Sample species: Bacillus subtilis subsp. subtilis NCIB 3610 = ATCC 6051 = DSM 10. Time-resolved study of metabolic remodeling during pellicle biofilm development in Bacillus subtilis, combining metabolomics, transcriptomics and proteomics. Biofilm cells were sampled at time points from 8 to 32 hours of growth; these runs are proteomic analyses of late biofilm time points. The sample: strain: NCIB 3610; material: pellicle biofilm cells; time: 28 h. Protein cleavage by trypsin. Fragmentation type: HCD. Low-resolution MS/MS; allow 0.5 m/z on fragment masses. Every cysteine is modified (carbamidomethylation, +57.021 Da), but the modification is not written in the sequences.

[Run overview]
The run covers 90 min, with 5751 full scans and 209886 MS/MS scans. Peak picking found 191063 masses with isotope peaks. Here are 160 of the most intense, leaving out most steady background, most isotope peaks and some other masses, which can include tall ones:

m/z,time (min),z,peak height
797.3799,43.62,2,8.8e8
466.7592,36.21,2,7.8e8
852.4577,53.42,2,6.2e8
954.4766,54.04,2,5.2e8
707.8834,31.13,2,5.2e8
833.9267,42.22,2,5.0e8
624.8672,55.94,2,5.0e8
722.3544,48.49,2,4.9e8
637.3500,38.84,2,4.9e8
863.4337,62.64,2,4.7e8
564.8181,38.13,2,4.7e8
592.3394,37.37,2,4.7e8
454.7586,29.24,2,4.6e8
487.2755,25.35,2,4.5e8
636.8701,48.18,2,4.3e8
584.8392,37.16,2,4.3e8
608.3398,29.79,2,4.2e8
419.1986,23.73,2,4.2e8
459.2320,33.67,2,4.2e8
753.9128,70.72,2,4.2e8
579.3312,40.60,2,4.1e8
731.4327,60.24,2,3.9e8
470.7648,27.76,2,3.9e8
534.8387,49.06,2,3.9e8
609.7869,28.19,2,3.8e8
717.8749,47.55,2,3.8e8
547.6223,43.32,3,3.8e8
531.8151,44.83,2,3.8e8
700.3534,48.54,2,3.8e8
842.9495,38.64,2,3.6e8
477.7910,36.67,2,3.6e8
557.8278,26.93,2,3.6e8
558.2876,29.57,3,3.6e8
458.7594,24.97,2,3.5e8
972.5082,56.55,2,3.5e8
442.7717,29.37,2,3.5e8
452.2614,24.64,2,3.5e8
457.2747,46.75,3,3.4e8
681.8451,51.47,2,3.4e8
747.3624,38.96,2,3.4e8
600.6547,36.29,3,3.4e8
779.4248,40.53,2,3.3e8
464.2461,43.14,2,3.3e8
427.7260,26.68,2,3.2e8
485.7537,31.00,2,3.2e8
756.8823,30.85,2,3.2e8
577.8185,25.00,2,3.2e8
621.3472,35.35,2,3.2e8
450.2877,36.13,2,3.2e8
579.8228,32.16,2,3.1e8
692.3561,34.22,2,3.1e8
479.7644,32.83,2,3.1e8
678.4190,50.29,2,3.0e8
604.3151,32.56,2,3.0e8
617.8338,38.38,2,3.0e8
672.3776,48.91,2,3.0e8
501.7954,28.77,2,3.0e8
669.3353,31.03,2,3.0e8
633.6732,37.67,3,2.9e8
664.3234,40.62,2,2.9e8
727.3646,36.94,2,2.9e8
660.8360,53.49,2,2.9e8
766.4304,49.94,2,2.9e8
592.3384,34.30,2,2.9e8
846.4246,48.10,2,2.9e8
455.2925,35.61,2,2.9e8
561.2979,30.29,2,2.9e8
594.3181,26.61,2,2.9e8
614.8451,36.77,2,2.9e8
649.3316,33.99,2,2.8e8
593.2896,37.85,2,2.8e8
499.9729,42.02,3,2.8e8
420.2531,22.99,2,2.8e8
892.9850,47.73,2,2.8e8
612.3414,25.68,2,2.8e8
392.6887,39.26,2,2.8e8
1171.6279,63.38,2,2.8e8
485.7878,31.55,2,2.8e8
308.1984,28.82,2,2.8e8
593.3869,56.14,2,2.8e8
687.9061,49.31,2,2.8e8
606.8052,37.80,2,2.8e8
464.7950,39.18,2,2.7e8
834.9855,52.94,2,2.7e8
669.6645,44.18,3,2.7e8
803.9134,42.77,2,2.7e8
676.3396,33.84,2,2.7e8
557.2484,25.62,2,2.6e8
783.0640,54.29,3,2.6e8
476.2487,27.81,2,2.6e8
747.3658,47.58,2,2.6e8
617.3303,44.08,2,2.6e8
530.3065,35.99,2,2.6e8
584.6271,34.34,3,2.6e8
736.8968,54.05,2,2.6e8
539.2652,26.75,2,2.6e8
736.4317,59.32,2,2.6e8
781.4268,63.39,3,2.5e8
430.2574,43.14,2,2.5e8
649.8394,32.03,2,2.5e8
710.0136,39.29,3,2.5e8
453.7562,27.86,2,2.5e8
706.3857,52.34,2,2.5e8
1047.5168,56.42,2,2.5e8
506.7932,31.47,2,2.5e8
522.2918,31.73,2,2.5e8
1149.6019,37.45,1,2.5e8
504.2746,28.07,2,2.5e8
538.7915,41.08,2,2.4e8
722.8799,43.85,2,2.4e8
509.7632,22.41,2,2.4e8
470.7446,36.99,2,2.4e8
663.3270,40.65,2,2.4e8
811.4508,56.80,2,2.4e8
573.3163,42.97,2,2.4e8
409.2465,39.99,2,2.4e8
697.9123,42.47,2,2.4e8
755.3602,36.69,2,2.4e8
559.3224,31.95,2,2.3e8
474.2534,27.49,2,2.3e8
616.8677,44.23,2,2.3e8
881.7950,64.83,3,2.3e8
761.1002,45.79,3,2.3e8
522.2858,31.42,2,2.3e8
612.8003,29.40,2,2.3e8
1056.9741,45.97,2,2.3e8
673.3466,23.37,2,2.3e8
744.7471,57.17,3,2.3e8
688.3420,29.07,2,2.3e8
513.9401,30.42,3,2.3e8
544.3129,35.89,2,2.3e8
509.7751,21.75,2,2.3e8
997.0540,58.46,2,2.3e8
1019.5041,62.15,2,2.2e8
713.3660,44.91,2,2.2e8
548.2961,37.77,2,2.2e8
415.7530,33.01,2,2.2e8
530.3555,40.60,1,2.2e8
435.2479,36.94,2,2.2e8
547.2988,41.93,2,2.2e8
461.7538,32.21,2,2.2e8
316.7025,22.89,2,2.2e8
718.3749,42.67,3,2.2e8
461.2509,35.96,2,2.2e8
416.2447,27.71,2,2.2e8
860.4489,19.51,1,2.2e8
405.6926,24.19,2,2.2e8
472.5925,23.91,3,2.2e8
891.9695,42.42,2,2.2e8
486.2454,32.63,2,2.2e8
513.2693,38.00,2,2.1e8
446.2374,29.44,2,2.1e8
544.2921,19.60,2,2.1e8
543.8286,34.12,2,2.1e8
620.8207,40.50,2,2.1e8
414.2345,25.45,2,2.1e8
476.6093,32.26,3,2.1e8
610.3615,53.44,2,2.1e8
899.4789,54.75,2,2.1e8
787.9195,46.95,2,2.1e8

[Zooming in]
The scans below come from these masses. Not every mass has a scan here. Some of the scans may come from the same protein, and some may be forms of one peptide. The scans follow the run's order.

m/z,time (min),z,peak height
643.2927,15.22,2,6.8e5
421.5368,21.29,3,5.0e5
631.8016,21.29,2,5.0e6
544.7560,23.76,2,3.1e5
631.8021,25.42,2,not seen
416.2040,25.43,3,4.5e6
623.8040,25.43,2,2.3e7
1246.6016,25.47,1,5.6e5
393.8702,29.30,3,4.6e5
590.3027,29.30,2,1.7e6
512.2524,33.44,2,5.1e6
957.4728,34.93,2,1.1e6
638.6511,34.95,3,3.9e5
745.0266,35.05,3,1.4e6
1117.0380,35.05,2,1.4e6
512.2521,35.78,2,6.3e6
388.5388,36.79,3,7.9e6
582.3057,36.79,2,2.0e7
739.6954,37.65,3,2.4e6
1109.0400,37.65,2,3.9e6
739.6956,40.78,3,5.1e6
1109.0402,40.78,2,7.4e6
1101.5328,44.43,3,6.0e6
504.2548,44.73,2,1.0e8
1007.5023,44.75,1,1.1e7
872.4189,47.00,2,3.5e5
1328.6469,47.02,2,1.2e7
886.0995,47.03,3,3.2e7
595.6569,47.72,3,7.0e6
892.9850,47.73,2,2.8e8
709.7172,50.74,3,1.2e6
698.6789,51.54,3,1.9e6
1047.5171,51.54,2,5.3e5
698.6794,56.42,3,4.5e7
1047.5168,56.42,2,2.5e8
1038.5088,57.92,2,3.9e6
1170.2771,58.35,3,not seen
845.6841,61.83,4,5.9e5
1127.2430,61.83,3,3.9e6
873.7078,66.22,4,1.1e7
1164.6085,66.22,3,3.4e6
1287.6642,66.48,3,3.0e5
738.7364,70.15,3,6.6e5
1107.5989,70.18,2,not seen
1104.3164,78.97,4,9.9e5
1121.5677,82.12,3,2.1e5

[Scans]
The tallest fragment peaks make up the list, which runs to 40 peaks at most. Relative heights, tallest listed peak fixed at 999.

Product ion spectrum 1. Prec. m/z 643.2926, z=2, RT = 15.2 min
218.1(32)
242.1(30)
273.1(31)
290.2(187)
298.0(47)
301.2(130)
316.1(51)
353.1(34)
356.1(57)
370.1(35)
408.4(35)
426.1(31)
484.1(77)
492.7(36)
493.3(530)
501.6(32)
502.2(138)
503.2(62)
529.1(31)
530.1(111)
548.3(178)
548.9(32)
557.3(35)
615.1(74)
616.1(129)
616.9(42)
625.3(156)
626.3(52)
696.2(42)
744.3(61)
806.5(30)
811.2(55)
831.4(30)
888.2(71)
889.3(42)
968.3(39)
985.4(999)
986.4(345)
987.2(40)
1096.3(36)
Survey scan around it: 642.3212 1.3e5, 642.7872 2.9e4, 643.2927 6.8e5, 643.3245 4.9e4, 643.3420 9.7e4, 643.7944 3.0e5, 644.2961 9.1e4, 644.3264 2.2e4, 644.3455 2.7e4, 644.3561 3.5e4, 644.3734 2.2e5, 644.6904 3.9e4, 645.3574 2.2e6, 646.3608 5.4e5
Fragment ions: 290.2: y2; 301.2: b3; 370.1: a4; 493.3: y9^2; 502.2: y4; 503.2: y4+i; 548.3: y10-18^2; 557.3: y10^2; 616.1: y5; 744.3: y6; 831.4: y7; 888.2: y8; 889.3: y8+i; 985.4: y9; 986.4: y9+i
Sequence: TAQPGSQNPDDR
Match probability: 0.99

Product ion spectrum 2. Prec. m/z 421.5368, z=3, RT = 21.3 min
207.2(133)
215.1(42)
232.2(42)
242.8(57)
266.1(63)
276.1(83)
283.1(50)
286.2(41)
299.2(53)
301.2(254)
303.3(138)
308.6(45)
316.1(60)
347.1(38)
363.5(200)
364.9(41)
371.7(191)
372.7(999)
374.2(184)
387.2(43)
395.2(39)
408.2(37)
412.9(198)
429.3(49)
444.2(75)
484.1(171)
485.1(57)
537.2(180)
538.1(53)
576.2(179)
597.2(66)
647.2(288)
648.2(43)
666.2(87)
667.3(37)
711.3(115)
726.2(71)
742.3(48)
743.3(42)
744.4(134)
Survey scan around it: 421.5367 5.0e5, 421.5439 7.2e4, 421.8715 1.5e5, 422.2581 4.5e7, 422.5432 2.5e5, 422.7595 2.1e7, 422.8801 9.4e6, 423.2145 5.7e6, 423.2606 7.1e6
Fragment ions: 207.2: b3^2; 266.1: b2; 299.2: b5^2; 363.5: b6^2; 374.2: y4; 395.2: b3-18; 484.1: b4; 485.1: b4+i; 537.2: y5; 538.1: y5+i; 597.2: b5; 666.2: y6; 667.3: y6+i; 726.2: b6
Sequence: HQM[+15.9949]ALEYAAGR
Match probability: 0.99

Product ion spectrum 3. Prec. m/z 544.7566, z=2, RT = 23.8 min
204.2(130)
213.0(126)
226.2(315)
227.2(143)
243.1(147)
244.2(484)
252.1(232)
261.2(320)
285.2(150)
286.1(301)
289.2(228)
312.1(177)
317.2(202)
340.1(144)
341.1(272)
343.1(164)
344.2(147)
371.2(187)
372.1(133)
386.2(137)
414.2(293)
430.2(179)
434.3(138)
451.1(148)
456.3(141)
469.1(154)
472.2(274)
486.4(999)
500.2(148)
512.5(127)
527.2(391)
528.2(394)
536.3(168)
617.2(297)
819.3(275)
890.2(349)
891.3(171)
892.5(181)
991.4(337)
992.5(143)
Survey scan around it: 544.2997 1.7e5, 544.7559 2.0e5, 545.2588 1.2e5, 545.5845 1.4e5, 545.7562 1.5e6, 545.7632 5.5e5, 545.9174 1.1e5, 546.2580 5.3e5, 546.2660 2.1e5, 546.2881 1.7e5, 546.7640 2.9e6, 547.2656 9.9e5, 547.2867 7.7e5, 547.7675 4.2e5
Fragment ions: 243.1: y2-18; 252.1: b3-18; 261.2: y2; 371.2: y3-18; 472.2: b5; 486.4: y4; 617.2: y5; 819.3: y7; 890.2: y8; 891.3: y8+i; 991.4: y9; 992.5: y9+i
Sequence: PTASDMPQNK
Match probability: 0.99

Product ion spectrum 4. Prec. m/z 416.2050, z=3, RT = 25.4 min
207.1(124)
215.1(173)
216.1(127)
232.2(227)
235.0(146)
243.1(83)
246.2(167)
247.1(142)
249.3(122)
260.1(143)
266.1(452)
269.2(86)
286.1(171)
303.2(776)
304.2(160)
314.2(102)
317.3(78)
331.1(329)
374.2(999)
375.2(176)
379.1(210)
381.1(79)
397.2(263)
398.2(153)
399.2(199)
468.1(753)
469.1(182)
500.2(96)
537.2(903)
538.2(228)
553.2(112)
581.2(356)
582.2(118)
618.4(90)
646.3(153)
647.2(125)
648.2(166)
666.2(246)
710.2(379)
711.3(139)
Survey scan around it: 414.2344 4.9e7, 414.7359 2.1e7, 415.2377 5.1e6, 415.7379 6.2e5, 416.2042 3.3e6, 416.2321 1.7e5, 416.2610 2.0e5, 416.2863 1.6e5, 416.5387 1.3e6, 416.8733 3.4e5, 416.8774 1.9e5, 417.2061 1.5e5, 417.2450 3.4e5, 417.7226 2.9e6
Relative to scan 2, this peptide measures about 16.00 Da lighter. Recurring here: that scan's b2, y4, y5 and y6. Shifted by that mass: scan 2's b4 to 468.1, b5 to 581.2, b6 to 710.2.
Fragment ions: 232.2: y2; 266.1: b2; 269.2: y5^2; 286.1: y3-17; 303.2: y3; 374.2: y4; 375.2: y4+i; 379.1: b3-18; 381.1: y7-18^2; 397.2: b3; 468.1: b4; 469.1: b4+i; 537.2: y5; 538.2: y5+i; 581.2: b5; 582.2: b5+i; 666.2: y6; 710.2: b6; 711.3: b6+i
Sequence: HQMALEYAAGR
Match probability: 0.99

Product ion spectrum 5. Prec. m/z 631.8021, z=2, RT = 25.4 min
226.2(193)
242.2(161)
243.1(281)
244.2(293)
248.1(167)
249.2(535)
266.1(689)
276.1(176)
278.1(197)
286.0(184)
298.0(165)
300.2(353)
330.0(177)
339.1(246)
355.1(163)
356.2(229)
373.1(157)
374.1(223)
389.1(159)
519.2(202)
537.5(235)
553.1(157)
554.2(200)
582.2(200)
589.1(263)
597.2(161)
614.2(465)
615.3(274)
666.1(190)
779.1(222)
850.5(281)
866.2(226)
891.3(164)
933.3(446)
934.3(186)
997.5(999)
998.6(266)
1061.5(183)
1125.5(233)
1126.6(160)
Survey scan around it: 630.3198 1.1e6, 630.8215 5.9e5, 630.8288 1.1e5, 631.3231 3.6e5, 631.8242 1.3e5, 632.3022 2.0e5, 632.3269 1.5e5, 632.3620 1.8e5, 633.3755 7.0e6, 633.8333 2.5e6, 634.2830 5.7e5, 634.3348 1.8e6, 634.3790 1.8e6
Same neutral mass as scan 2, at another charge, but 4 min later. Recurring here: that scan's b2, b5, y4, y5 and y6.
Fragment ions: 248.1: b2-18; 249.2: b2-17; 266.1: b2; 286.0: y3-17; 356.2: y4-18; 374.1: y4; 537.5: y5; 597.2: b5; 666.1: y6; 779.1: y7; 850.5: y8; 997.5: y9; 998.6: y9+i; 1125.5: y10; 1126.6: y10+i
Sequence: HQM[+15.9949]ALEYAAGR
Match probability: 0.99

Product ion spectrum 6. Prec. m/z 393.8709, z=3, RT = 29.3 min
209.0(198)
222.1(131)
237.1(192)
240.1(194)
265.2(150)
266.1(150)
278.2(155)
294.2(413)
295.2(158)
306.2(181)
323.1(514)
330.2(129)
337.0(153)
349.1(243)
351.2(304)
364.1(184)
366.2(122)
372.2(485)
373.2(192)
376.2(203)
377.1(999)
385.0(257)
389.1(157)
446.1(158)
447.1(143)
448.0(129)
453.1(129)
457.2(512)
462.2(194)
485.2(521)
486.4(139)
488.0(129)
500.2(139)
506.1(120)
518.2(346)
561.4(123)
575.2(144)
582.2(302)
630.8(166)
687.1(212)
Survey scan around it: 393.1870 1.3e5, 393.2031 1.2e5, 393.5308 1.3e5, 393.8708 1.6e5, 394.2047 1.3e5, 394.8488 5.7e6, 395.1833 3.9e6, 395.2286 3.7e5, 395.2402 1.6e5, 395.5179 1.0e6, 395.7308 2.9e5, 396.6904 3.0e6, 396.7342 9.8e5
Fragment ions: 240.1: b2-18; 306.2: y2; 364.1: b6^2; 372.2: b3; 453.1: y3; 485.2: b4; 486.4: b4+i; 582.2: y4
Sequence: RTNLLEM[+15.9949]MR
Match probability: 0.90
Runners-up: RTNLLEMM[+15.9949]R (0.10)
The fragments leave the site open.

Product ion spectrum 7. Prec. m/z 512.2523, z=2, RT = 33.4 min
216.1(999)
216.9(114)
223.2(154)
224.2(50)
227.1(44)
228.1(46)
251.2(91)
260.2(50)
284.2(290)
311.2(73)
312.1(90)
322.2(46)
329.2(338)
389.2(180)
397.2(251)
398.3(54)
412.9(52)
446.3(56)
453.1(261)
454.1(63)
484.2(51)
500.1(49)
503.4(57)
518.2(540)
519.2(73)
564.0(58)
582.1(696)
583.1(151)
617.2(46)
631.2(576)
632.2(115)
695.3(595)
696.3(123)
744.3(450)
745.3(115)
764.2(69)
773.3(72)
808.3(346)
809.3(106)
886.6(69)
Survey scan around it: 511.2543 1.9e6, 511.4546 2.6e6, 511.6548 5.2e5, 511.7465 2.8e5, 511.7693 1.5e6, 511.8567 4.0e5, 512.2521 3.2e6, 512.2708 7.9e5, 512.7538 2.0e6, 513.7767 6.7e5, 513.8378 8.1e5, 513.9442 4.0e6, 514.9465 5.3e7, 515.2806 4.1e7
Compared with scan 6, the neutral mass is about 156.10 Da lighter. Shared peaks include scan 6's y3 and y4. Moved by the same mass: that scan's b3 to 216.1 (b2 here), b4 to 329.2 (b3 here).
Fragment ions: 216.1: b2; 311.2: b3-18; 312.1: b3-17; 322.2: y2; 329.2: b3; 453.1: y3; 454.1: y3+i; 582.1: y4; 583.1: y4+i; 695.3: y5; 696.3: y5+i; 808.3: y6; 809.3: y6+i
Sequence: TNLLEMM[+15.9949]R
Match probability: 0.80
Runners-up: TNLLEM[+15.9949]MR (0.15)
The fragments leave the site open.

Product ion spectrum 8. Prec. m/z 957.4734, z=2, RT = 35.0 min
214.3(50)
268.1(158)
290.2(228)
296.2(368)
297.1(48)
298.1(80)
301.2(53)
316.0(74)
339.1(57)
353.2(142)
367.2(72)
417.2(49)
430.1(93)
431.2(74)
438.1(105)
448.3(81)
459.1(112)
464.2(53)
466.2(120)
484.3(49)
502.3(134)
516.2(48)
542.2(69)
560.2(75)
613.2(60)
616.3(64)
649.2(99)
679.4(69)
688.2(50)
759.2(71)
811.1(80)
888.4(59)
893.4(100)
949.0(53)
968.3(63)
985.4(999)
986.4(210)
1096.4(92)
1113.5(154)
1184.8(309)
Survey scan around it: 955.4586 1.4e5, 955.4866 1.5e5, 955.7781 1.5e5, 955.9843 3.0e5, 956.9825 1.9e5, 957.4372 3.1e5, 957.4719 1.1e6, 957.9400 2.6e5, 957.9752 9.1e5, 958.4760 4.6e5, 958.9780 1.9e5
Compared with scan 1, this peptide measures about 628.36 Da heavier. The peaks in common include scan 1's y2, y4, y5, y8 and y9.
Fragment ions: 268.1: b3; 290.2: y2; 339.1: a4; 367.2: b4; 438.1: a5; 448.3: b5-18; 466.2: b5; 502.3: y4; 616.3: y5; 888.4: y8; 968.3: y9-17; 985.4: y9; 986.4: y9+i; 1096.4: y10-17; 1113.5: y10
Sequence: GIPVVYTAQPGSQNPDDR
Match probability: 0.99

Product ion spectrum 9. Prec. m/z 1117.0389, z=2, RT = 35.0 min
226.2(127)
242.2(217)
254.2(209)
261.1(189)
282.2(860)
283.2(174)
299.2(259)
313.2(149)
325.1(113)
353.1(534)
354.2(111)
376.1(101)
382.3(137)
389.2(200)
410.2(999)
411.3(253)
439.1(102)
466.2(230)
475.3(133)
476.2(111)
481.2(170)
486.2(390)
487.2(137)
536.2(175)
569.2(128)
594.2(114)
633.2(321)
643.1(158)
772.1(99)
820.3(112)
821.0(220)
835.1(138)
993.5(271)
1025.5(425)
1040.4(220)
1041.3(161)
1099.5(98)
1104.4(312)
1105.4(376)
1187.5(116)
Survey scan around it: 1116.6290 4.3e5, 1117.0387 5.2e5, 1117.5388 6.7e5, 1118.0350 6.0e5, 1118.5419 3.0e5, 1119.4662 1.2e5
Fragment ions: 254.2: a3; 261.1: y2; 282.2: b3; 325.1: a4; 353.1: b4; 354.2: b4+i; 389.2: y3; 466.2: b5; 486.2: y4; 487.2: y4+i; 594.2: b6; 633.2: y5; 820.3: y14^2; 1104.4: y10
Sequence: AIPAIQPYQM[+15.9949]PTASDM[+15.9949]PQNK
Match probability: 0.99

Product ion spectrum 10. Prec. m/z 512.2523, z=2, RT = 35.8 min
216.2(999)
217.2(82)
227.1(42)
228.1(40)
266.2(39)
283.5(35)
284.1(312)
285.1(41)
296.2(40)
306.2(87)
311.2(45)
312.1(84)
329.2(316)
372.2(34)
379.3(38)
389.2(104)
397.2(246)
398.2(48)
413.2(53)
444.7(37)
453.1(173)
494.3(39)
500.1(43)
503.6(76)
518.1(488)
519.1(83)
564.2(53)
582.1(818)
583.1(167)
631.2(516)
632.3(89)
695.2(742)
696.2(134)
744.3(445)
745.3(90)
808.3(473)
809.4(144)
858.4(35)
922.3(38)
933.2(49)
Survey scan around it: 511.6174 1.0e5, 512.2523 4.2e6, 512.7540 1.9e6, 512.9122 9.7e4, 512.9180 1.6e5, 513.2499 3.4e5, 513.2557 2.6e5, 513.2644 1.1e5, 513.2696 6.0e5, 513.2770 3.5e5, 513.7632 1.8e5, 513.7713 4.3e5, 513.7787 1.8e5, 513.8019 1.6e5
Relative to scan 6, the neutral mass is about 156.10 Da lighter. Shared peaks include scan 6's y2, y3 and y4. Moved by the same mass: that scan's b3 to 216.2 (b2 here), b4 to 329.2 (b3 here).
Fragment ions: 216.2: b2; 306.2: y2; 311.2: b3-18; 312.1: b3-17; 329.2: b3; 453.1: y3; 564.2: y4-18; 582.1: y4; 583.1: y4+i; 695.2: y5; 696.2: y5+i; 808.3: y6; 809.4: y6+i; 922.3: y7
Sequence: TNLLEM[+15.9949]MR
Match probability: 0.90
Runners-up: TNLLEMM[+15.9949]R (0.10)
The fragments leave the site open.

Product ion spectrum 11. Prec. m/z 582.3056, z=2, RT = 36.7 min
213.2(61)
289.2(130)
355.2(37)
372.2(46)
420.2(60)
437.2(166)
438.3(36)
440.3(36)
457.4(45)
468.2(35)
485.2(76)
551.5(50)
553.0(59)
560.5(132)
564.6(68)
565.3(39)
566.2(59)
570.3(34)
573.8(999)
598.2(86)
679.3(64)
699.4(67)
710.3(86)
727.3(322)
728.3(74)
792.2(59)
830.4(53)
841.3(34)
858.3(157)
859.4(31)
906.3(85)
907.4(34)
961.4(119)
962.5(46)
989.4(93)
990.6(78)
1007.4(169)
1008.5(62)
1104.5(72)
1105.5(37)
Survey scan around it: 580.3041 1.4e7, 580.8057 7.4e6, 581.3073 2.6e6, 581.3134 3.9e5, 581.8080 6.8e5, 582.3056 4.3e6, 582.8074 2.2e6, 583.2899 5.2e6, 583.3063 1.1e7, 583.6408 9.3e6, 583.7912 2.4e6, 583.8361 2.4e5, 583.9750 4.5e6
Compared with scan 6, the neutral mass is about 15.99 Da lighter. Shared peaks include that scan's b3 and b4. Moved by the same mass: that scan's y3 to 437.2, y4 to 566.2.
Fragment ions: 289.2: y2-17; 372.2: b3; 437.2: y3; 438.3: y3+i; 468.2: b4-17; 485.2: b4; 566.2: y4; 570.3: a5; 598.2: b5; 679.3: y5; 699.4: a6; 710.3: b6-17; 727.3: b6; 728.3: b6+i; 792.2: y6; 830.4: a7; 841.3: b7-17; 858.3: b7; 859.4: b7+i; 906.3: y7; 907.4: y7+i; 961.4: a8; 989.4: b8; 1007.4: y8; 1008.5: y8+i
Sequence: RTNLLEMMR
Match probability: 0.99

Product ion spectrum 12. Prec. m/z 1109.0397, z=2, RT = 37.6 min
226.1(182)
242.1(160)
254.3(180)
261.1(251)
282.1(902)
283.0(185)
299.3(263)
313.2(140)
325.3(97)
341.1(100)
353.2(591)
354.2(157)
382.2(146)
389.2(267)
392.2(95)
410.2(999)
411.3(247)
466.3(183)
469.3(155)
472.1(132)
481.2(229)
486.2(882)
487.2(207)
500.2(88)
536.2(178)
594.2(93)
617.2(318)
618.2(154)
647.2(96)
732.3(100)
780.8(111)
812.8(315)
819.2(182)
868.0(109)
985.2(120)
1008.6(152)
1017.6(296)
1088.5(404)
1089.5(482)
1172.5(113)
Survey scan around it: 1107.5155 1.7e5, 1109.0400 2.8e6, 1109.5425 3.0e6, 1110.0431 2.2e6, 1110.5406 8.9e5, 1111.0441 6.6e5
Relative to scan 9, this peptide measures about 16.00 Da lighter. Shared peaks include scan 9's b3, b4, b5, b6, y2, y3 and y4. Shifted by that mass, divided by the ion's charge: that scan's y5 to 617.2, y10 to 1088.5, y14^2 to 812.8.
Fragment ions: 254.3: a3; 261.1: y2; 282.1: b3; 325.3: a4; 353.2: b4; 354.2: b4+i; 389.2: y3; 466.3: b5; 469.3: y4-17; 486.2: y4; 487.2: y4+i; 594.2: b6; 617.2: y5; 618.2: y5+i; 732.3: y6; 812.8: y14^2; 819.2: y7; 1088.5: y10
Sequence: AIPAIQPYQM[+15.9949]PTASDMPQNK
Match probability: 0.99

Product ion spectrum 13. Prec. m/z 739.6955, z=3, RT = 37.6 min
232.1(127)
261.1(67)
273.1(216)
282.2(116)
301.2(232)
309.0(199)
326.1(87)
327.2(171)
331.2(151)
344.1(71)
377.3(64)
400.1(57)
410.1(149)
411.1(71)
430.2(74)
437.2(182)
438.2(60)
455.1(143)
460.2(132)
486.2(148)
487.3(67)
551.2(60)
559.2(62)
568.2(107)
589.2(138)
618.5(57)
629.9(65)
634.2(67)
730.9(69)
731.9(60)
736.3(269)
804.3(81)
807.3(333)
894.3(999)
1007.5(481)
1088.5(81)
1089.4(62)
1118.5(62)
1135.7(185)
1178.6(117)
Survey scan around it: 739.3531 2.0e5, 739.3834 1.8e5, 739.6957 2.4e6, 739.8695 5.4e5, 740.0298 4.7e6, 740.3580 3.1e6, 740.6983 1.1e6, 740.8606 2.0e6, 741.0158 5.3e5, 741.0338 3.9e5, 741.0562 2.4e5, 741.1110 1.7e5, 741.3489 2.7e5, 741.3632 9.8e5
Same neutral mass as scan 12, in a different charge state and at about the same time. Shared peaks include that scan's b3, y2, y4 and y10.
Fragment ions: 261.1: y2; 282.2: b3; 309.0: y5^2; 410.1: y7^2; 486.2: y4; 618.5: y11^2; 1088.5: y10; 1089.4: y10+i
Sequence: AIPAIQPYQM[+15.9949]PTASDMPQNK
Match probability: 0.90

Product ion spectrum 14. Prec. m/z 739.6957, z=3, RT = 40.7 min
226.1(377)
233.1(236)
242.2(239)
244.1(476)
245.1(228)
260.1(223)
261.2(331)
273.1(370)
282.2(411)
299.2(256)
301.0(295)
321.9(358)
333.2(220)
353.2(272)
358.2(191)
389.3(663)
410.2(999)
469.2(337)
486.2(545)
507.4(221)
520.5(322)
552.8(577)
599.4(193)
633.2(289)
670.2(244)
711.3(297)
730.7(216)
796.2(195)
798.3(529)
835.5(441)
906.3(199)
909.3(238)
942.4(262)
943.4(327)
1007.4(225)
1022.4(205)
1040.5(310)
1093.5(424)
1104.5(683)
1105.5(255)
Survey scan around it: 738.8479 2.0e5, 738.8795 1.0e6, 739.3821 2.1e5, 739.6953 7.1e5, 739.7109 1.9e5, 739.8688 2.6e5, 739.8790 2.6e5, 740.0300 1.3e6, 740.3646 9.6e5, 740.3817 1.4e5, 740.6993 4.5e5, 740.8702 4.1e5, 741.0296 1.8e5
Same neutral mass as scan 12, in a different charge state, but 3 min later. A modification may sit on another residue here, which would move the fragments between the two sites. The peaks in common include scan 12's b3, b4, y2, y3 and y4.
Fragment ions: 261.2: y2; 282.2: b3; 353.2: b4; 389.3: y3; 486.2: y4; 552.8: y10^2; 835.5: y7; 906.3: y8 or b17-18^2; 1007.4: y9; 1104.5: y10; 1105.5: y10+i
Sequence: AIPAIQPYQMPTASDM[+15.9949]PQNK
Match probability: 0.99

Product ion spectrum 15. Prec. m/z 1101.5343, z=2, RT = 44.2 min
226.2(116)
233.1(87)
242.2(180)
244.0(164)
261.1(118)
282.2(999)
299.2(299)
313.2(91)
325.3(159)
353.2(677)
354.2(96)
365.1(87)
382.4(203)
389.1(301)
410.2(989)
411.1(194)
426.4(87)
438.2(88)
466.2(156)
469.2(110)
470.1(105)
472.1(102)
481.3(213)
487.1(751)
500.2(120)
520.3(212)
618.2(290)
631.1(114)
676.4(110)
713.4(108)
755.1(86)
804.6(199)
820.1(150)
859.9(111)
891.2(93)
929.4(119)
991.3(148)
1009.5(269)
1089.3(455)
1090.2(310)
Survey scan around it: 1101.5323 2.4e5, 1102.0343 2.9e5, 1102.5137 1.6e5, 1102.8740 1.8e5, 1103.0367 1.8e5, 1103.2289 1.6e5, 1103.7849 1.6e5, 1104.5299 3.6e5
Relative to scan 12, the neutral mass is about 15.01 Da lighter. Shared peaks include scan 12's b3, b4, b5 and y2.
Fragment ions: 244.0: y2-17; 261.1: y2; 282.2: b3; 353.2: b4; 354.2: b4+i; 438.2: a5; 466.2: b5; 469.2: y4-18; 487.1: y4; 618.2: y5; 820.1: y7; 891.2: y8; 1009.5: y18^2; 1089.3: y10; 1090.2: y10+i
Sequence: AIPAIQPYQMPTASDMPQ[+0.9840]NK
Match probability: 0.65
Runners-up: AIPAIQPYQMPTASDMPQN[+0.9840]K (0.30)
The fragments leave the site open.

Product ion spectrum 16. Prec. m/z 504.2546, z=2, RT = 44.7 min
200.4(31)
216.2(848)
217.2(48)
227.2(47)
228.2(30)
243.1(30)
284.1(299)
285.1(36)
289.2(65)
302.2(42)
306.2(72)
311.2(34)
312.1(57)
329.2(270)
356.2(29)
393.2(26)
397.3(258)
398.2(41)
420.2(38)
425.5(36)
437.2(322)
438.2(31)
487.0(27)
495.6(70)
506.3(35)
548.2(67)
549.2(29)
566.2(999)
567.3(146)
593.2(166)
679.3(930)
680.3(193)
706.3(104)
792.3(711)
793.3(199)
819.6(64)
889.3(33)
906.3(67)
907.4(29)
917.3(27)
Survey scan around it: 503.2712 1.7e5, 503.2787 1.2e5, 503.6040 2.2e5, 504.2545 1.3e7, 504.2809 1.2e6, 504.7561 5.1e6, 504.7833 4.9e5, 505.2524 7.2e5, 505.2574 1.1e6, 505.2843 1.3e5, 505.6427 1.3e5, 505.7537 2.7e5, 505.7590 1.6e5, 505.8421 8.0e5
Against scan 10, this peptide measures about 16.00 Da lighter. Recurring here: that scan's b2, b3 and y2. Shifted by that mass: scan 10's y3 to 437.2, y4 to 566.2, y5 to 679.3, y6 to 792.3, y7 to 906.3.
Fragment ions: 216.2: b2; 289.2: y2-17; 306.2: y2; 311.2: b3-18; 312.1: b3-17; 329.2: b3; 420.2: y3-17; 437.2: y3; 438.2: y3+i; 548.2: y4-18; 566.2: y4; 567.3: y4+i; 679.3: y5; 680.3: y5+i; 792.3: y6; 793.3: y6+i; 889.3: y7-17; 906.3: y7; 907.4: y7+i
Sequence: TNLLEMMR
Match probability: 0.99

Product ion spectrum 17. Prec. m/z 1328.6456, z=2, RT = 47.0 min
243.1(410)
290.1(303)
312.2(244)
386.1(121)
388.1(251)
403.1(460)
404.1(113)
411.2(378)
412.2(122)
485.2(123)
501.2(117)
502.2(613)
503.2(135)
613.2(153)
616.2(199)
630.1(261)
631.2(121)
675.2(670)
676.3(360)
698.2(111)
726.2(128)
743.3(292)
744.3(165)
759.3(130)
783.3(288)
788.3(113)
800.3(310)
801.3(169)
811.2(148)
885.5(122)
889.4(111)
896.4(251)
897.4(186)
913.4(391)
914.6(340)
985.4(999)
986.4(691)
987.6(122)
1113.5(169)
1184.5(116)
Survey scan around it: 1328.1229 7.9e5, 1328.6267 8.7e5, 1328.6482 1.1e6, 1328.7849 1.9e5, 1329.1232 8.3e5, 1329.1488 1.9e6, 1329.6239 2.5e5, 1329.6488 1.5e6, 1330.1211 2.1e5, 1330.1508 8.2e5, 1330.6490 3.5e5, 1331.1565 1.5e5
Against scan 8, this peptide measures about 742.34 Da heavier. Shared peaks include that scan's y2, y5, y9 and y10.
Fragment ions: 243.1: b2; 290.1: y2; 386.1: b3-17; 388.1: y3-17; 403.1: b3; 404.1: b3+i; 485.2: b4-17 or y4-17; 502.2: y4 or b4; 613.2: b5-17; 616.2: y5; 630.1: b5; 631.2: b5+i; 726.2: b6-17 or y6-18; 743.3: b6; 744.3: y6; 783.3: b7-17; 800.3: b7; 801.3: b7+i; 896.4: b8-17; 897.4: b8-17+i; 913.4: b8; 985.4: y9; 986.4: y9+i; 1113.5: y10; 1184.5: y11
Sequence: NQCVQLGIPVVYTAQPGSQNPDDR
Match probability: 0.99

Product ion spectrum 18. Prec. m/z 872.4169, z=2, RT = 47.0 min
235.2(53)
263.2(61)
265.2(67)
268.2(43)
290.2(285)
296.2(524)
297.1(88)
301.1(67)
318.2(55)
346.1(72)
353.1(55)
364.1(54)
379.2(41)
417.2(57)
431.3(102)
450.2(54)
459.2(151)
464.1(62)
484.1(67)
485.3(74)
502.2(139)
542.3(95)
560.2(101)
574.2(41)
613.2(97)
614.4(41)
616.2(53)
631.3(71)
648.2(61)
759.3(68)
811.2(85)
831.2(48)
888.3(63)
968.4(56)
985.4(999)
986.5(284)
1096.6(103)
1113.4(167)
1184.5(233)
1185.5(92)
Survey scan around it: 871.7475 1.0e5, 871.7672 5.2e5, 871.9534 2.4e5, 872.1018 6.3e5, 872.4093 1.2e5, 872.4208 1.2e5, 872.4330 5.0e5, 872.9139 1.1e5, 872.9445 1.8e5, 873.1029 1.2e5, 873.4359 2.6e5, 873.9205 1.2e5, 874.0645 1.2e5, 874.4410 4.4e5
Against scan 8, the neutral mass is about 170.11 Da lighter. Recurring here: that scan's y2, y4, y5, y8, y9 and y10. Shifted by that mass: that scan's b5 to 296.2 (b3 here).
Fragment ions: 268.2: a3; 290.2: y2; 296.2: b3; 431.3: a4; 459.2: b4; 502.2: y4; 542.3: b5-18; 560.2: b5; 613.2: b6-18; 616.2: y5; 631.3: b6; 759.3: b7; 831.2: y7; 888.3: y8; 968.4: y9-17; 985.4: y9; 986.5: y9+i; 1113.4: y10; 1184.5: y11; 1185.5: y11+i
Sequence: PVVYTAQPGSQNPDDR
Match probability: 0.99

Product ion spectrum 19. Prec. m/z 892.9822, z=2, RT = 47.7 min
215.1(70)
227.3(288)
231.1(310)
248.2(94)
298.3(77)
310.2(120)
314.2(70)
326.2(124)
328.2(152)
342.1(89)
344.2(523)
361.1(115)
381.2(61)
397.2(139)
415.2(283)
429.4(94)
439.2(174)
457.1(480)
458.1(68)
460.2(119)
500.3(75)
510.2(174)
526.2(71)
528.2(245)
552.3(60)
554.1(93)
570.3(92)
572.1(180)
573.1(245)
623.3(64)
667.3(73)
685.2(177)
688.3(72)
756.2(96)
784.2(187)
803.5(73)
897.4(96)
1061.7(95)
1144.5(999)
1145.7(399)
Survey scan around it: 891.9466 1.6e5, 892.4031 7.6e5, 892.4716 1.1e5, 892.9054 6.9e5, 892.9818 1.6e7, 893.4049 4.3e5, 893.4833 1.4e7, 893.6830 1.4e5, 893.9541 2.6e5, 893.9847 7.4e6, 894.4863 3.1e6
Fragment ions: 227.3: b2; 231.1: y2-17; 248.2: y2; 310.2: b3-18; 328.2: b3; 344.2: y3-17; 361.1: y3; 429.4: a4; 439.2: b4-18; 457.1: b4; 458.1: b4+i; 460.2: y4; 552.3: b5-18; 570.3: b5; 573.1: y5 or y10^2; 623.3: b6-18; 688.3: y6; 803.5: y7; 1144.5: y10; 1145.7: y10+i
Sequence: IITELAPEDDDLVLTK
Match probability: 0.99

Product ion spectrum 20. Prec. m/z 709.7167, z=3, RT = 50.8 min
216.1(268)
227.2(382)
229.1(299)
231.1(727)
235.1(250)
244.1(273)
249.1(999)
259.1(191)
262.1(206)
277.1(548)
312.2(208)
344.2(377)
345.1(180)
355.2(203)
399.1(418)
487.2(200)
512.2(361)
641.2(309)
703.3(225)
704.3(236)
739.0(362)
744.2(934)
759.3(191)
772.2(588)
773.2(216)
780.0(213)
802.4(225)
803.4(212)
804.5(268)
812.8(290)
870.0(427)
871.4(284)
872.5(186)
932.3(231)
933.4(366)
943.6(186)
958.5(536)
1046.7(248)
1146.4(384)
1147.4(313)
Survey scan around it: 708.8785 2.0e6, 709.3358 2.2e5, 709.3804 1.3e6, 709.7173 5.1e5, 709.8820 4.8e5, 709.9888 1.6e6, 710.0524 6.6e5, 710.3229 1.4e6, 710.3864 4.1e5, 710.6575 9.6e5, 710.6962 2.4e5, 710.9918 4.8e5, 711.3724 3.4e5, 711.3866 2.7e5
Against scan 19, this peptide measures about 342.18 Da heavier. Shared peaks include that scan's b2. Shifted by that mass: scan 19's y3 to 703.3 (y5 here), y4 to 802.4 (y6 here).
Fragment ions: 227.2: b2; 641.2: b6; 703.3: y5; 744.2: y12^2; 802.4: y6
Sequence: IITELAPEDDDLVLTKWR
Match probability: 0.60
Runners-up: other (0.40)

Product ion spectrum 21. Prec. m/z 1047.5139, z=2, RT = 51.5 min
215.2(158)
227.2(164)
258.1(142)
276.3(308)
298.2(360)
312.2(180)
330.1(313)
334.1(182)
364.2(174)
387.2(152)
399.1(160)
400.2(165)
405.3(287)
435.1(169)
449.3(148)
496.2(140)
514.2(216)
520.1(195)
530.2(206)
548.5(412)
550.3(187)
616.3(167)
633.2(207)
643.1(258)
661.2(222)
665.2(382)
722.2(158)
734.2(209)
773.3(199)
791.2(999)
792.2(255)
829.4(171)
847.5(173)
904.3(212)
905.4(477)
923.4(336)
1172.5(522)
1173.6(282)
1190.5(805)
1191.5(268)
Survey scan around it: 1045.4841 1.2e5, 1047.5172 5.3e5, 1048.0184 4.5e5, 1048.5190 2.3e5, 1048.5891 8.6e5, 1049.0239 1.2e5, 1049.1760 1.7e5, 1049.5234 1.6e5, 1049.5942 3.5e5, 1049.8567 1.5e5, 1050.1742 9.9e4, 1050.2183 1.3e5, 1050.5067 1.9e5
Fragment ions: 258.1: y2-18; 276.3: y2; 298.2: b3; 387.2: y3-18; 399.1: b4; 405.3: y3; 496.2: b5-18; 514.2: b5; 550.3: y4-18; 633.2: a6; 643.1: b6-18; 661.2: b6; 665.2: y5; 722.2: y6; 791.2: y14^2 or y7-18; 829.4: b7-18; 847.5: b7; 904.3: b8; 905.4: y8-18; 923.4: y8; 1190.5: y11; 1191.5: y11+i
Sequence: ALLTDFWGPGLNSGPYEEK
Match probability: 0.99

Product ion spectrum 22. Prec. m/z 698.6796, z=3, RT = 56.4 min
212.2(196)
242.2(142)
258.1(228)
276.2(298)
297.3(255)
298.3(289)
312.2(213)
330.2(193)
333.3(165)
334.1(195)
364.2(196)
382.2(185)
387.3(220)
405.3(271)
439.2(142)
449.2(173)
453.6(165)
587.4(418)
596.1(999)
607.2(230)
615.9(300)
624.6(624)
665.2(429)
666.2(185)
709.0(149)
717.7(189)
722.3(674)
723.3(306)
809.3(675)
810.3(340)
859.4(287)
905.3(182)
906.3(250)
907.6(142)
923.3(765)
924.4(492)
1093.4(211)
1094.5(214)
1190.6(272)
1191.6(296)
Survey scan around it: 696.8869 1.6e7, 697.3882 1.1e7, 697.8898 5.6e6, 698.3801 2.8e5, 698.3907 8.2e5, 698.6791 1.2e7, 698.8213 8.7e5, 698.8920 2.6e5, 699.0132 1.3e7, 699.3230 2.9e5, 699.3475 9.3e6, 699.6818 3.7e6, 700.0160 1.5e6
The same neutral mass as scan 21, at another charge, but 5 min later. Recurring here: scan 21's b3, y2, y5, y6, y8 and y11.
Fragment ions: 258.1: y2-18; 276.2: y2; 298.3: b3; 333.3: y5^2; 387.3: y3-18; 405.3: y3 or y7^2; 596.1: y11^2; 624.6: y12^2; 665.2: y5; 666.2: y5+i; 717.7: y13^2; 722.3: y6; 723.3: y6+i; 809.3: y7; 810.3: y7+i; 905.3: y8-18; 906.3: y8-17; 923.3: y8; 924.4: y8+i; 1093.4: y10; 1190.6: y11
Sequence: ALLTDFWGPGLNSGPYEEK
Match probability: 0.99

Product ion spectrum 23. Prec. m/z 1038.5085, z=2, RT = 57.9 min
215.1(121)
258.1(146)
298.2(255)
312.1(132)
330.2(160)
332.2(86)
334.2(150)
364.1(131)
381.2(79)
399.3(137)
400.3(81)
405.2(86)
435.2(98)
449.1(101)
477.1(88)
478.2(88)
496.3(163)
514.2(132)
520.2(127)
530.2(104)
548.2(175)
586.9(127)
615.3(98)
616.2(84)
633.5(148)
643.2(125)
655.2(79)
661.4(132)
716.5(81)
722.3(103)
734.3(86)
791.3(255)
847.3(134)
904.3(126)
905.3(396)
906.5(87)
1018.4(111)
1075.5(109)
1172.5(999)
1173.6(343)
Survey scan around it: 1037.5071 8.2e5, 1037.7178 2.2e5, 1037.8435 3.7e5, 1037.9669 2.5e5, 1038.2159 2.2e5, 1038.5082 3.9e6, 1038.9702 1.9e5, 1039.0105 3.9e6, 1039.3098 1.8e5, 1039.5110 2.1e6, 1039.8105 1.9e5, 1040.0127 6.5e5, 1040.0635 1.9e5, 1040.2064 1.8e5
Compared with scan 21, the neutral mass is about 18.01 Da lighter. Recurring here: that scan's b3, b4, b5, b6, b7, y3 and y6. Shifted by that mass: scan 21's y8 to 905.3, y11 to 1172.5.
Fragment ions: 258.1: y2-18; 298.2: b3; 381.2: b4-18; 399.3: b4; 405.2: y3; 496.3: b5-18; 514.2: b5; 586.9: y11^2; 615.3: y12^2; 661.4: b6; 722.3: y6; 791.3: y7; 847.3: b7; 905.3: y8; 906.5: y8+i; 1018.4: y9; 1075.5: y10; 1172.5: y11; 1173.6: y11+i
Sequence: ALLTDFWGPGLNS[-18.0106]GPYEEK
Match probability: 0.80
Runners-up: ALLTDFWGPGLNSGPYEE[-18.0106]K (0.05); other (0.15)
The fragments leave the site open.

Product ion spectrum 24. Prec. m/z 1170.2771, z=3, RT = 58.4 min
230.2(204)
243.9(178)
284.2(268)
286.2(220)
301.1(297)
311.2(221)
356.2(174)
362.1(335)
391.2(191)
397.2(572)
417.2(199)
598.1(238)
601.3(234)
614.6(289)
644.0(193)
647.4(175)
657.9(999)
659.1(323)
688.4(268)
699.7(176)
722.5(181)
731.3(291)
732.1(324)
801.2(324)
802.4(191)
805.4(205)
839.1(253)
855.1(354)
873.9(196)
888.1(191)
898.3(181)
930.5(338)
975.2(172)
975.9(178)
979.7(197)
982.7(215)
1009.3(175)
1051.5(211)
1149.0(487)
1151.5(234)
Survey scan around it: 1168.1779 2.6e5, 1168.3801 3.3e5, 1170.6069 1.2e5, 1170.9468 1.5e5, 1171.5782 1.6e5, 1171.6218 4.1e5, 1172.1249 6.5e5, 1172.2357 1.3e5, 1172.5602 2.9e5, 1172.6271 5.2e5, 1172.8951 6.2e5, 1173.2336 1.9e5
Fragment ions: 284.2: b3; 286.2: y2-17; 301.1: y5^2; 397.2: b4; 601.3: y5; 647.4: b6; 657.9: b11^2 or y12^2; 688.4: y6; 731.3: b12^2; 732.1: y21^3; 873.9: b15^2; 930.5: y8; 1151.5: b10
Sequence: AVLLIHDM[+15.9949]QNYFVDAFTAGASPVTELSANIRK via the M+1 peak
Match probability: 0.90

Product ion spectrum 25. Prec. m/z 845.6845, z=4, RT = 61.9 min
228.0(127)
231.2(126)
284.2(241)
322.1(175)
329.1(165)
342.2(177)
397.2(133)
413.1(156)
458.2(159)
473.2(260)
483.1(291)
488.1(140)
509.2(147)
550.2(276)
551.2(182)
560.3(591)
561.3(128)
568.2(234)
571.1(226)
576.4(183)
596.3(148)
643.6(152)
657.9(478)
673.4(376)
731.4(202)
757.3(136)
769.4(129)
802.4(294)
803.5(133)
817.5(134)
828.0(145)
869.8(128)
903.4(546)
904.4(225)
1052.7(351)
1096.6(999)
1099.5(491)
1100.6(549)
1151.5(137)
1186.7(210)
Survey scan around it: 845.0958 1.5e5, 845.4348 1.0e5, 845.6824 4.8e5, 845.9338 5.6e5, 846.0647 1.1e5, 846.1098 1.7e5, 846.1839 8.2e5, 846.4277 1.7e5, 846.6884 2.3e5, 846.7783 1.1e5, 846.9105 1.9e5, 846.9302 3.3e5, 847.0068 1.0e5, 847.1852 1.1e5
Fragment ions: 284.2: b3; 397.2: b4; 473.2: y4; 550.2: y10^2; 560.3: y5; 561.3: y5+i; 576.4: b10^2; 657.9: b11^2 or y13^2; 673.4: y6; 731.4: b12^2; 802.4: y7; 803.5: y7+i; 817.5: y16^2; 903.4: y8; 904.4: y8+i; 1099.5: y10; 1151.5: b10; 1186.7: y11
Sequence: AVLLIHDM[+15.9949]QNYFVDAFTAGASPVTELSANIR
Match probability: 0.90

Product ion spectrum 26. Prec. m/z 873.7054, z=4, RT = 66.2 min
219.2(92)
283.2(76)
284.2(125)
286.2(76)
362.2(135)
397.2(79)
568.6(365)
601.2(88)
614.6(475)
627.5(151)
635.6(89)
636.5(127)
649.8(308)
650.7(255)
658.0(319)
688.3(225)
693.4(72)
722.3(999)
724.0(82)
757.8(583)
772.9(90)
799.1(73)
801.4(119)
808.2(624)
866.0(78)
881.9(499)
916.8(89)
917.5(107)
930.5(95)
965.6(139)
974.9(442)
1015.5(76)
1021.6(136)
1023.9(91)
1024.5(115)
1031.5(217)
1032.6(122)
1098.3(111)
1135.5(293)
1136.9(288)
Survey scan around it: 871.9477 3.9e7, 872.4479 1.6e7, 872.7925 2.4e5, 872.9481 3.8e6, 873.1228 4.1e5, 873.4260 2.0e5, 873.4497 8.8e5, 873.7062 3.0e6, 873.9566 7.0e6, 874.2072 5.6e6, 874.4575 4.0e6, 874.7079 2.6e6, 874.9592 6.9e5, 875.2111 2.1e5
Fragment ions: 284.2: b3; 286.2: y2-17; 397.2: b4; 568.6: b10^2; 601.2: y5; 614.6: y11^2; 649.8: b11^2; 658.0: y12^2; 688.3: y6; 693.4: y13^2; 722.3: y14^2; 772.9: b13^2; 799.1: y16-18^2; 801.4: y7; 808.2: y16^2; 866.0: b15^2; 881.9: y17^2; 916.8: y18^2; 930.5: y8; 965.6: y19-18^2; 974.9: y19^2; 1021.6: b9; 1024.5: y20^2; 1031.5: y9; 1032.6: y9+i; 1135.5: b10
Sequence: AVLLIHDMQNYFVDAFTAGASPVTELSANIRK
Match probability: 0.99

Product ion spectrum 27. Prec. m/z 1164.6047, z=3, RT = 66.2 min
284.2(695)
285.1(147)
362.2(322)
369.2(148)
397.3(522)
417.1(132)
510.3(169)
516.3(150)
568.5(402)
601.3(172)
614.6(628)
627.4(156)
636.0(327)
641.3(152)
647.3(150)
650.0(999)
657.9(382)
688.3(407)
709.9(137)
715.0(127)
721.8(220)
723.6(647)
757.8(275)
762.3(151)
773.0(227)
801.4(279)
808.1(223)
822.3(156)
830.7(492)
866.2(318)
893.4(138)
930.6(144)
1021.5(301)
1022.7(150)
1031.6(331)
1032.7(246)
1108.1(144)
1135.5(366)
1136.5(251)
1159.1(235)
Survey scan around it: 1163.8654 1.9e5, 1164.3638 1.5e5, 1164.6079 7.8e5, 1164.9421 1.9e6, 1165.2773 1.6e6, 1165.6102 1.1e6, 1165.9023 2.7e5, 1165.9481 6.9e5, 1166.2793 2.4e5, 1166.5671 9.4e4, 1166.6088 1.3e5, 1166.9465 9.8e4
Same neutral mass as scan 26, in a different charge state and at about the same time. Recurring here: scan 26's b10^2, b13^2, y5, y6, y7, y9, y12^2 and y16^2.
Fragment ions: 284.2: b3; 369.2: a4; 397.3: b4; 510.3: b5; 516.3: y9^2; 568.5: b10^2; 601.3: y5; 647.3: b6; 650.0: b11^2 or y19^3; 657.9: y12^2; 688.3: y6; 721.8: y14^2; 723.6: b12^2; 762.3: b7; 773.0: b13^2; 801.4: y7; 808.1: y16^2; 893.4: b8; 930.6: y8 or b16-18^2; 1021.5: b9; 1022.7: b9+i; 1031.6: y9; 1032.7: y9+i; 1108.1: y30^3; 1135.5: b10; 1136.5: b10+i
Sequence: AVLLIHDMQNYFVDAFTAGASPVTELSANIRK
Match probability: 0.99

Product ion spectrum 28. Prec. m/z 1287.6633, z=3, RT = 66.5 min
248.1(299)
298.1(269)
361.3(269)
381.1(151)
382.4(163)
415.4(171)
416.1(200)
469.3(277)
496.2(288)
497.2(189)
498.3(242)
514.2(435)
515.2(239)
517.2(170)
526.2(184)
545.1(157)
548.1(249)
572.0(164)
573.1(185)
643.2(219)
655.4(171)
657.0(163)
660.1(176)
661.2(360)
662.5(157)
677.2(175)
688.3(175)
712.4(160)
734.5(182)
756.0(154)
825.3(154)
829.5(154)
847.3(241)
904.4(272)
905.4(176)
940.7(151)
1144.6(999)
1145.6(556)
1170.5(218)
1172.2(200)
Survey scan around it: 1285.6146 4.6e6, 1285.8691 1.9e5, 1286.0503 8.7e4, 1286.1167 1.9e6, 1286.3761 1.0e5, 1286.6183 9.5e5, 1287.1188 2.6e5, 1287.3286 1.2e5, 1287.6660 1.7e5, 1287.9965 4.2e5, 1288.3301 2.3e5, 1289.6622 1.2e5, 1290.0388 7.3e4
Fragment ions: 248.1: y2; 298.1: b3; 361.3: y3; 381.1: b4-18; 496.2: b5-18; 514.2: b5; 573.1: y5 or y10^2; 661.2: b6; 688.3: y6; 847.3: b7; 904.4: b8; 905.4: b8+i; 1144.6: y10; 1145.6: y10+i
Sequence: ALLTDFWGPGLNSGPYEEKIITELAPEDDDLVLTK via the M+1 peak
Match probability: 0.85
Runners-up: other (0.15)

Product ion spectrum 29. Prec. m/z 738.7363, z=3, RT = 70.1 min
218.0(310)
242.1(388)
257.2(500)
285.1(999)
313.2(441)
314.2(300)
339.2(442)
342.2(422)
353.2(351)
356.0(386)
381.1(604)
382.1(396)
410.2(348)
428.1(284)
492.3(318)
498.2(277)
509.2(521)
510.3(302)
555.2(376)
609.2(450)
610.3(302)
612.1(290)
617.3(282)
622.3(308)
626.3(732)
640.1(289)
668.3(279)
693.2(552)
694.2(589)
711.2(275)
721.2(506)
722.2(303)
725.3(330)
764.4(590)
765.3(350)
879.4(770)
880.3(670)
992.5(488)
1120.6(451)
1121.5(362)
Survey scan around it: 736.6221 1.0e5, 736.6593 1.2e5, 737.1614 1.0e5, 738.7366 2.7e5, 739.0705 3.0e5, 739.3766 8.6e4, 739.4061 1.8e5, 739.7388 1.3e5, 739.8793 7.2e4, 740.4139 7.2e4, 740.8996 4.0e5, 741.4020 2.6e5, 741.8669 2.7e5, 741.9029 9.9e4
Fragment ions: 218.0: y2; 285.1: b3; 356.0: b4; 381.1: y3; 410.2: b5-17; 509.2: y4; 555.2: b6; 612.1: b14^2; 622.3: y5; 626.3: b7; 668.3: b15^2; 693.2: y6; 725.3: b8; 764.4: y7; 765.3: y7+i; 879.4: y8; 992.5: y9; 1120.6: y11; 1121.5: y11+i
Sequence: NGIAAQAVGIAQGALDAALQYAK
Match probability: 0.99

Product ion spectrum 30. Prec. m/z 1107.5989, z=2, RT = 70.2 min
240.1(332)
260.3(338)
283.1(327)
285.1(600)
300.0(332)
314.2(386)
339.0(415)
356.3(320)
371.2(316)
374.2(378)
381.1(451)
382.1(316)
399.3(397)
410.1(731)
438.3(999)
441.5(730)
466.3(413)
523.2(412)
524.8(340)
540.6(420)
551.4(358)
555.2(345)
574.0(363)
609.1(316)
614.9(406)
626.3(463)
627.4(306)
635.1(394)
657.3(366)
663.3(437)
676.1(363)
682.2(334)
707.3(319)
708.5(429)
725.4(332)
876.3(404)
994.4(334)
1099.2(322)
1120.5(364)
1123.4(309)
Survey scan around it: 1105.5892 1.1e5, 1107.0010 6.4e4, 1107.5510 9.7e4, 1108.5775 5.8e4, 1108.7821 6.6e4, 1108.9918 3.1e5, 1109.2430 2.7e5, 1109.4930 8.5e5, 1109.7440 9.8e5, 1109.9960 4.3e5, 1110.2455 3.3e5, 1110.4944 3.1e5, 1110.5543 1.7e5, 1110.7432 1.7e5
Same neutral mass as scan 29, at another charge and at about the same time. Recurring here: scan 29's b3, b4, b6, b7, b8, y3 and y11.
Fragment ions: 285.1: b3; 356.3: b4; 381.1: y3; 410.1: b5-17; 555.2: b6; 626.3: b7; 707.3: b8-18; 725.4: b8; 1120.5: y11
Sequence: NGIAAQAVGIAQGALDAALQYAK
Match probability: 0.90

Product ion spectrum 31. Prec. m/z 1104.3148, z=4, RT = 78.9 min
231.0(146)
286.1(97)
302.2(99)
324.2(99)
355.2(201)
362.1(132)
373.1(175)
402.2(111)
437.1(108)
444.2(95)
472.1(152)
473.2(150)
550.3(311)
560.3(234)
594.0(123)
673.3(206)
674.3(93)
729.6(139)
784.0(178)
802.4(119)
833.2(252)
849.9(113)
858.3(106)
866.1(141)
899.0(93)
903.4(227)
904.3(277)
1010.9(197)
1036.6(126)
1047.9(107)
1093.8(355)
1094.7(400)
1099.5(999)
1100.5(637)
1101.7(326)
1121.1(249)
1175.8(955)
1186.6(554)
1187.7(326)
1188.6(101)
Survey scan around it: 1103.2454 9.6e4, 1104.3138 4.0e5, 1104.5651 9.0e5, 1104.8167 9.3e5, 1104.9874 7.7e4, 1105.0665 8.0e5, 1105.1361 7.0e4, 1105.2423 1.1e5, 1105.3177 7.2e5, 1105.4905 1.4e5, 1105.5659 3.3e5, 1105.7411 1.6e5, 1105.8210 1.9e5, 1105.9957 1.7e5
Relative to scan 25, this peptide measures about 1034.52 Da heavier. Recurring here: scan 25's y4, y5, y6, y7, y8, y10, y10^2 and y11. Shifted by that mass, divided by the ion's charge: that scan's b10^2 to 1093.8 (b19^2 here).
Fragment ions: 355.2: b3-18; 373.1: b3; 402.2: y3; 444.2: a4; 472.1: b4; 473.2: y4; 550.3: y10^2; 560.3: y5; 594.0: y11^2; 673.3: y6; 674.3: y6+i; 802.4: y7; 849.9: b15^2; 903.4: y8; 904.3: b23^3; 1036.6: b18^2; 1093.8: b19^2; 1099.5: y10; 1100.5: y10+i; 1186.6: y11; 1187.7: y11+i
Sequence: VSWVPDPNRAVLLIHDMQNYFVDAFTAGASPVTELSANIR
Match probability: 0.90

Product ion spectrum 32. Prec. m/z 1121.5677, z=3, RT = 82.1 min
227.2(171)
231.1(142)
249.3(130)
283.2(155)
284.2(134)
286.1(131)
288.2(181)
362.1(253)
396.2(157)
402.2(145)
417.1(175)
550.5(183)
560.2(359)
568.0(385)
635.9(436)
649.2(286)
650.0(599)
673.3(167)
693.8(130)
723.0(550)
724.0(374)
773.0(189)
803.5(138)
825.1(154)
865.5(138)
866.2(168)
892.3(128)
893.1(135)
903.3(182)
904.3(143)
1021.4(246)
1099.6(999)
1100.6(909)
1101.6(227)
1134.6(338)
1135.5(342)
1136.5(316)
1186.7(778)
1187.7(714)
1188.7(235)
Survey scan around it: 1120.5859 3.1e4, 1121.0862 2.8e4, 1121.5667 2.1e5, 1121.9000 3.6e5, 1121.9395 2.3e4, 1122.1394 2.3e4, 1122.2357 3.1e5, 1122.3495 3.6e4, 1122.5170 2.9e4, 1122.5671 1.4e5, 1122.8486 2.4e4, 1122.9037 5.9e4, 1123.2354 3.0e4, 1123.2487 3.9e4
Fragment ions: 288.2: y2; 402.2: y3; 550.5: y10^2; 560.2: y5; 568.0: b10^2; 673.3: y6; 723.0: b12^2; 865.5: b15^2; 903.3: y8; 1099.6: y10; 1134.6: b10; 1186.7: y11; 1187.7: y11+i
Sequence: AVLLIHDM[+15.9949]QN[-17.0265]YFVDAFTAGASPVTELSANIR
Match probability: 0.25
Runners-up: AVLLIHDM[+15.9949]Q[-17.0265]NYFVDAFTAGASPVTELSANIR (0.10); other (0.65)
The fragments leave the site open.

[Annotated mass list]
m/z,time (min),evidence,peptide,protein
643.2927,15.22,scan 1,TAQPGSQNPDDR,dhbB
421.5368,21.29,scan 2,HQM[+15.9949]ALEYAAGR,dhbB
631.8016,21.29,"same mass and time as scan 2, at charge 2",HQM[+15.9949]ALEYAAGR,dhbB
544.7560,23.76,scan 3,PTASDMPQNK,dhbB
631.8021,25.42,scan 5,HQM[+15.9949]ALEYAAGR,dhbB
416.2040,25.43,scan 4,HQMALEYAAGR,dhbB
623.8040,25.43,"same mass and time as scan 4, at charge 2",HQMALEYAAGR,dhbB
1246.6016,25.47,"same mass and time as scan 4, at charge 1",HQMALEYAAGR,dhbB
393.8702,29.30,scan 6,RTNLLEM[+15.9949]MR (site uncertain),dhbB
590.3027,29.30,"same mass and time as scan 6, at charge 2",RTNLLEM[+15.9949]MR (site uncertain),dhbB
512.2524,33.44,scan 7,TNLLEMM[+15.9949]R (site uncertain),dhbB
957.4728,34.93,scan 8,GIPVVYTAQPGSQNPDDR,dhbB
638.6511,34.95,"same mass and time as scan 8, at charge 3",GIPVVYTAQPGSQNPDDR,dhbB
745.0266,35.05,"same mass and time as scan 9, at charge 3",AIPAIQPYQM[+15.9949]PTASDM[+15.9949]PQNK,dhbB
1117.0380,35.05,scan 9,AIPAIQPYQM[+15.9949]PTASDM[+15.9949]PQNK,dhbB
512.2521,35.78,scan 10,TNLLEM[+15.9949]MR (site uncertain),dhbB
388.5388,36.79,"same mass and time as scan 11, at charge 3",RTNLLEMMR,dhbB
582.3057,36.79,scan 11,RTNLLEMMR,dhbB
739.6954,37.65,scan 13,AIPAIQPYQM[+15.9949]PTASDMPQNK,dhbB
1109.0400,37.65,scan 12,AIPAIQPYQM[+15.9949]PTASDMPQNK,dhbB
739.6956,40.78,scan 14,AIPAIQPYQMPTASDM[+15.9949]PQNK,dhbB
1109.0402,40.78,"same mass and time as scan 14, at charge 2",AIPAIQPYQMPTASDM[+15.9949]PQNK,dhbB
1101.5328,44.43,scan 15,AIPAIQPYQMPTASDMPQ[+0.9840]NK (site uncertain),dhbB
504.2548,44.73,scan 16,TNLLEMMR,dhbB
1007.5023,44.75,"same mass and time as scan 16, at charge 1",TNLLEMMR,dhbB
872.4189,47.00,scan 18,PVVYTAQPGSQNPDDR,dhbB
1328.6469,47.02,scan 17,NQCVQLGIPVVYTAQPGSQNPDDR,dhbB
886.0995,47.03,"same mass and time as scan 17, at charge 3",NQCVQLGIPVVYTAQPGSQNPDDR,dhbB
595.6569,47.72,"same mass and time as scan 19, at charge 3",IITELAPEDDDLVLTK,dhbB
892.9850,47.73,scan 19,IITELAPEDDDLVLTK,dhbB
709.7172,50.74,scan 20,IITELAPEDDDLVLTKWR (uncertain),"dhbB, if the peptide is right"
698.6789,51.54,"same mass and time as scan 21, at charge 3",ALLTDFWGPGLNSGPYEEK,dhbB
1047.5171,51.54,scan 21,ALLTDFWGPGLNSGPYEEK,dhbB
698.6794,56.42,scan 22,ALLTDFWGPGLNSGPYEEK,dhbB
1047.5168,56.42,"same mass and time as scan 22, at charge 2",ALLTDFWGPGLNSGPYEEK,dhbB
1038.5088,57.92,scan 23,ALLTDFWGPGLNS[-18.0106]GPYEEK (site uncertain),dhbB
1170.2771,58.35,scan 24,AVLLIHDM[+15.9949]QNYFVDAFTAGASPVTELSANIRK via the M+1 peak,dhbB
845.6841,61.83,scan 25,AVLLIHDM[+15.9949]QNYFVDAFTAGASPVTELSANIR,dhbB
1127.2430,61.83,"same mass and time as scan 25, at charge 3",AVLLIHDM[+15.9949]QNYFVDAFTAGASPVTELSANIR,dhbB
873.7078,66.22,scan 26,AVLLIHDMQNYFVDAFTAGASPVTELSANIRK,dhbB
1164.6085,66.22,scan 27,AVLLIHDMQNYFVDAFTAGASPVTELSANIRK,dhbB
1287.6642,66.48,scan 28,ALLTDFWGPGLNSGPYEEKIITELAPEDDDLVLTK via the M+1 peak,dhbB
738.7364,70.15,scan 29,NGIAAQAVGIAQGALDAALQYAK,acdA
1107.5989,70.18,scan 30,NGIAAQAVGIAQGALDAALQYAK,acdA
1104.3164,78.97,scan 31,VSWVPDPNRAVLLIHDMQNYFVDAFTAGASPVTELSANIR,dhbB
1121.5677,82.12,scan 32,AVLLIHDM[+15.9949]QN[-17.0265]YFVDAFTAGASPVTELSANIR (only a guess),"dhbB, if the peptide is right"

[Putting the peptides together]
- Scans 1, 2, 3, 4, 5, 6, 7, 8, 9, 10, 11, 12, 13, 14, 15, 16, 17, 18, 19, 21, 22, 23, 24, 25, 26, 27, 28 and 31: 15 peptides of Isochorismatase (dhbB, P45743). These scans cover residues 2-62, 65-123, 131-139 and 186-196 of its 312 residues. Scans 20 and 32 may belong here too.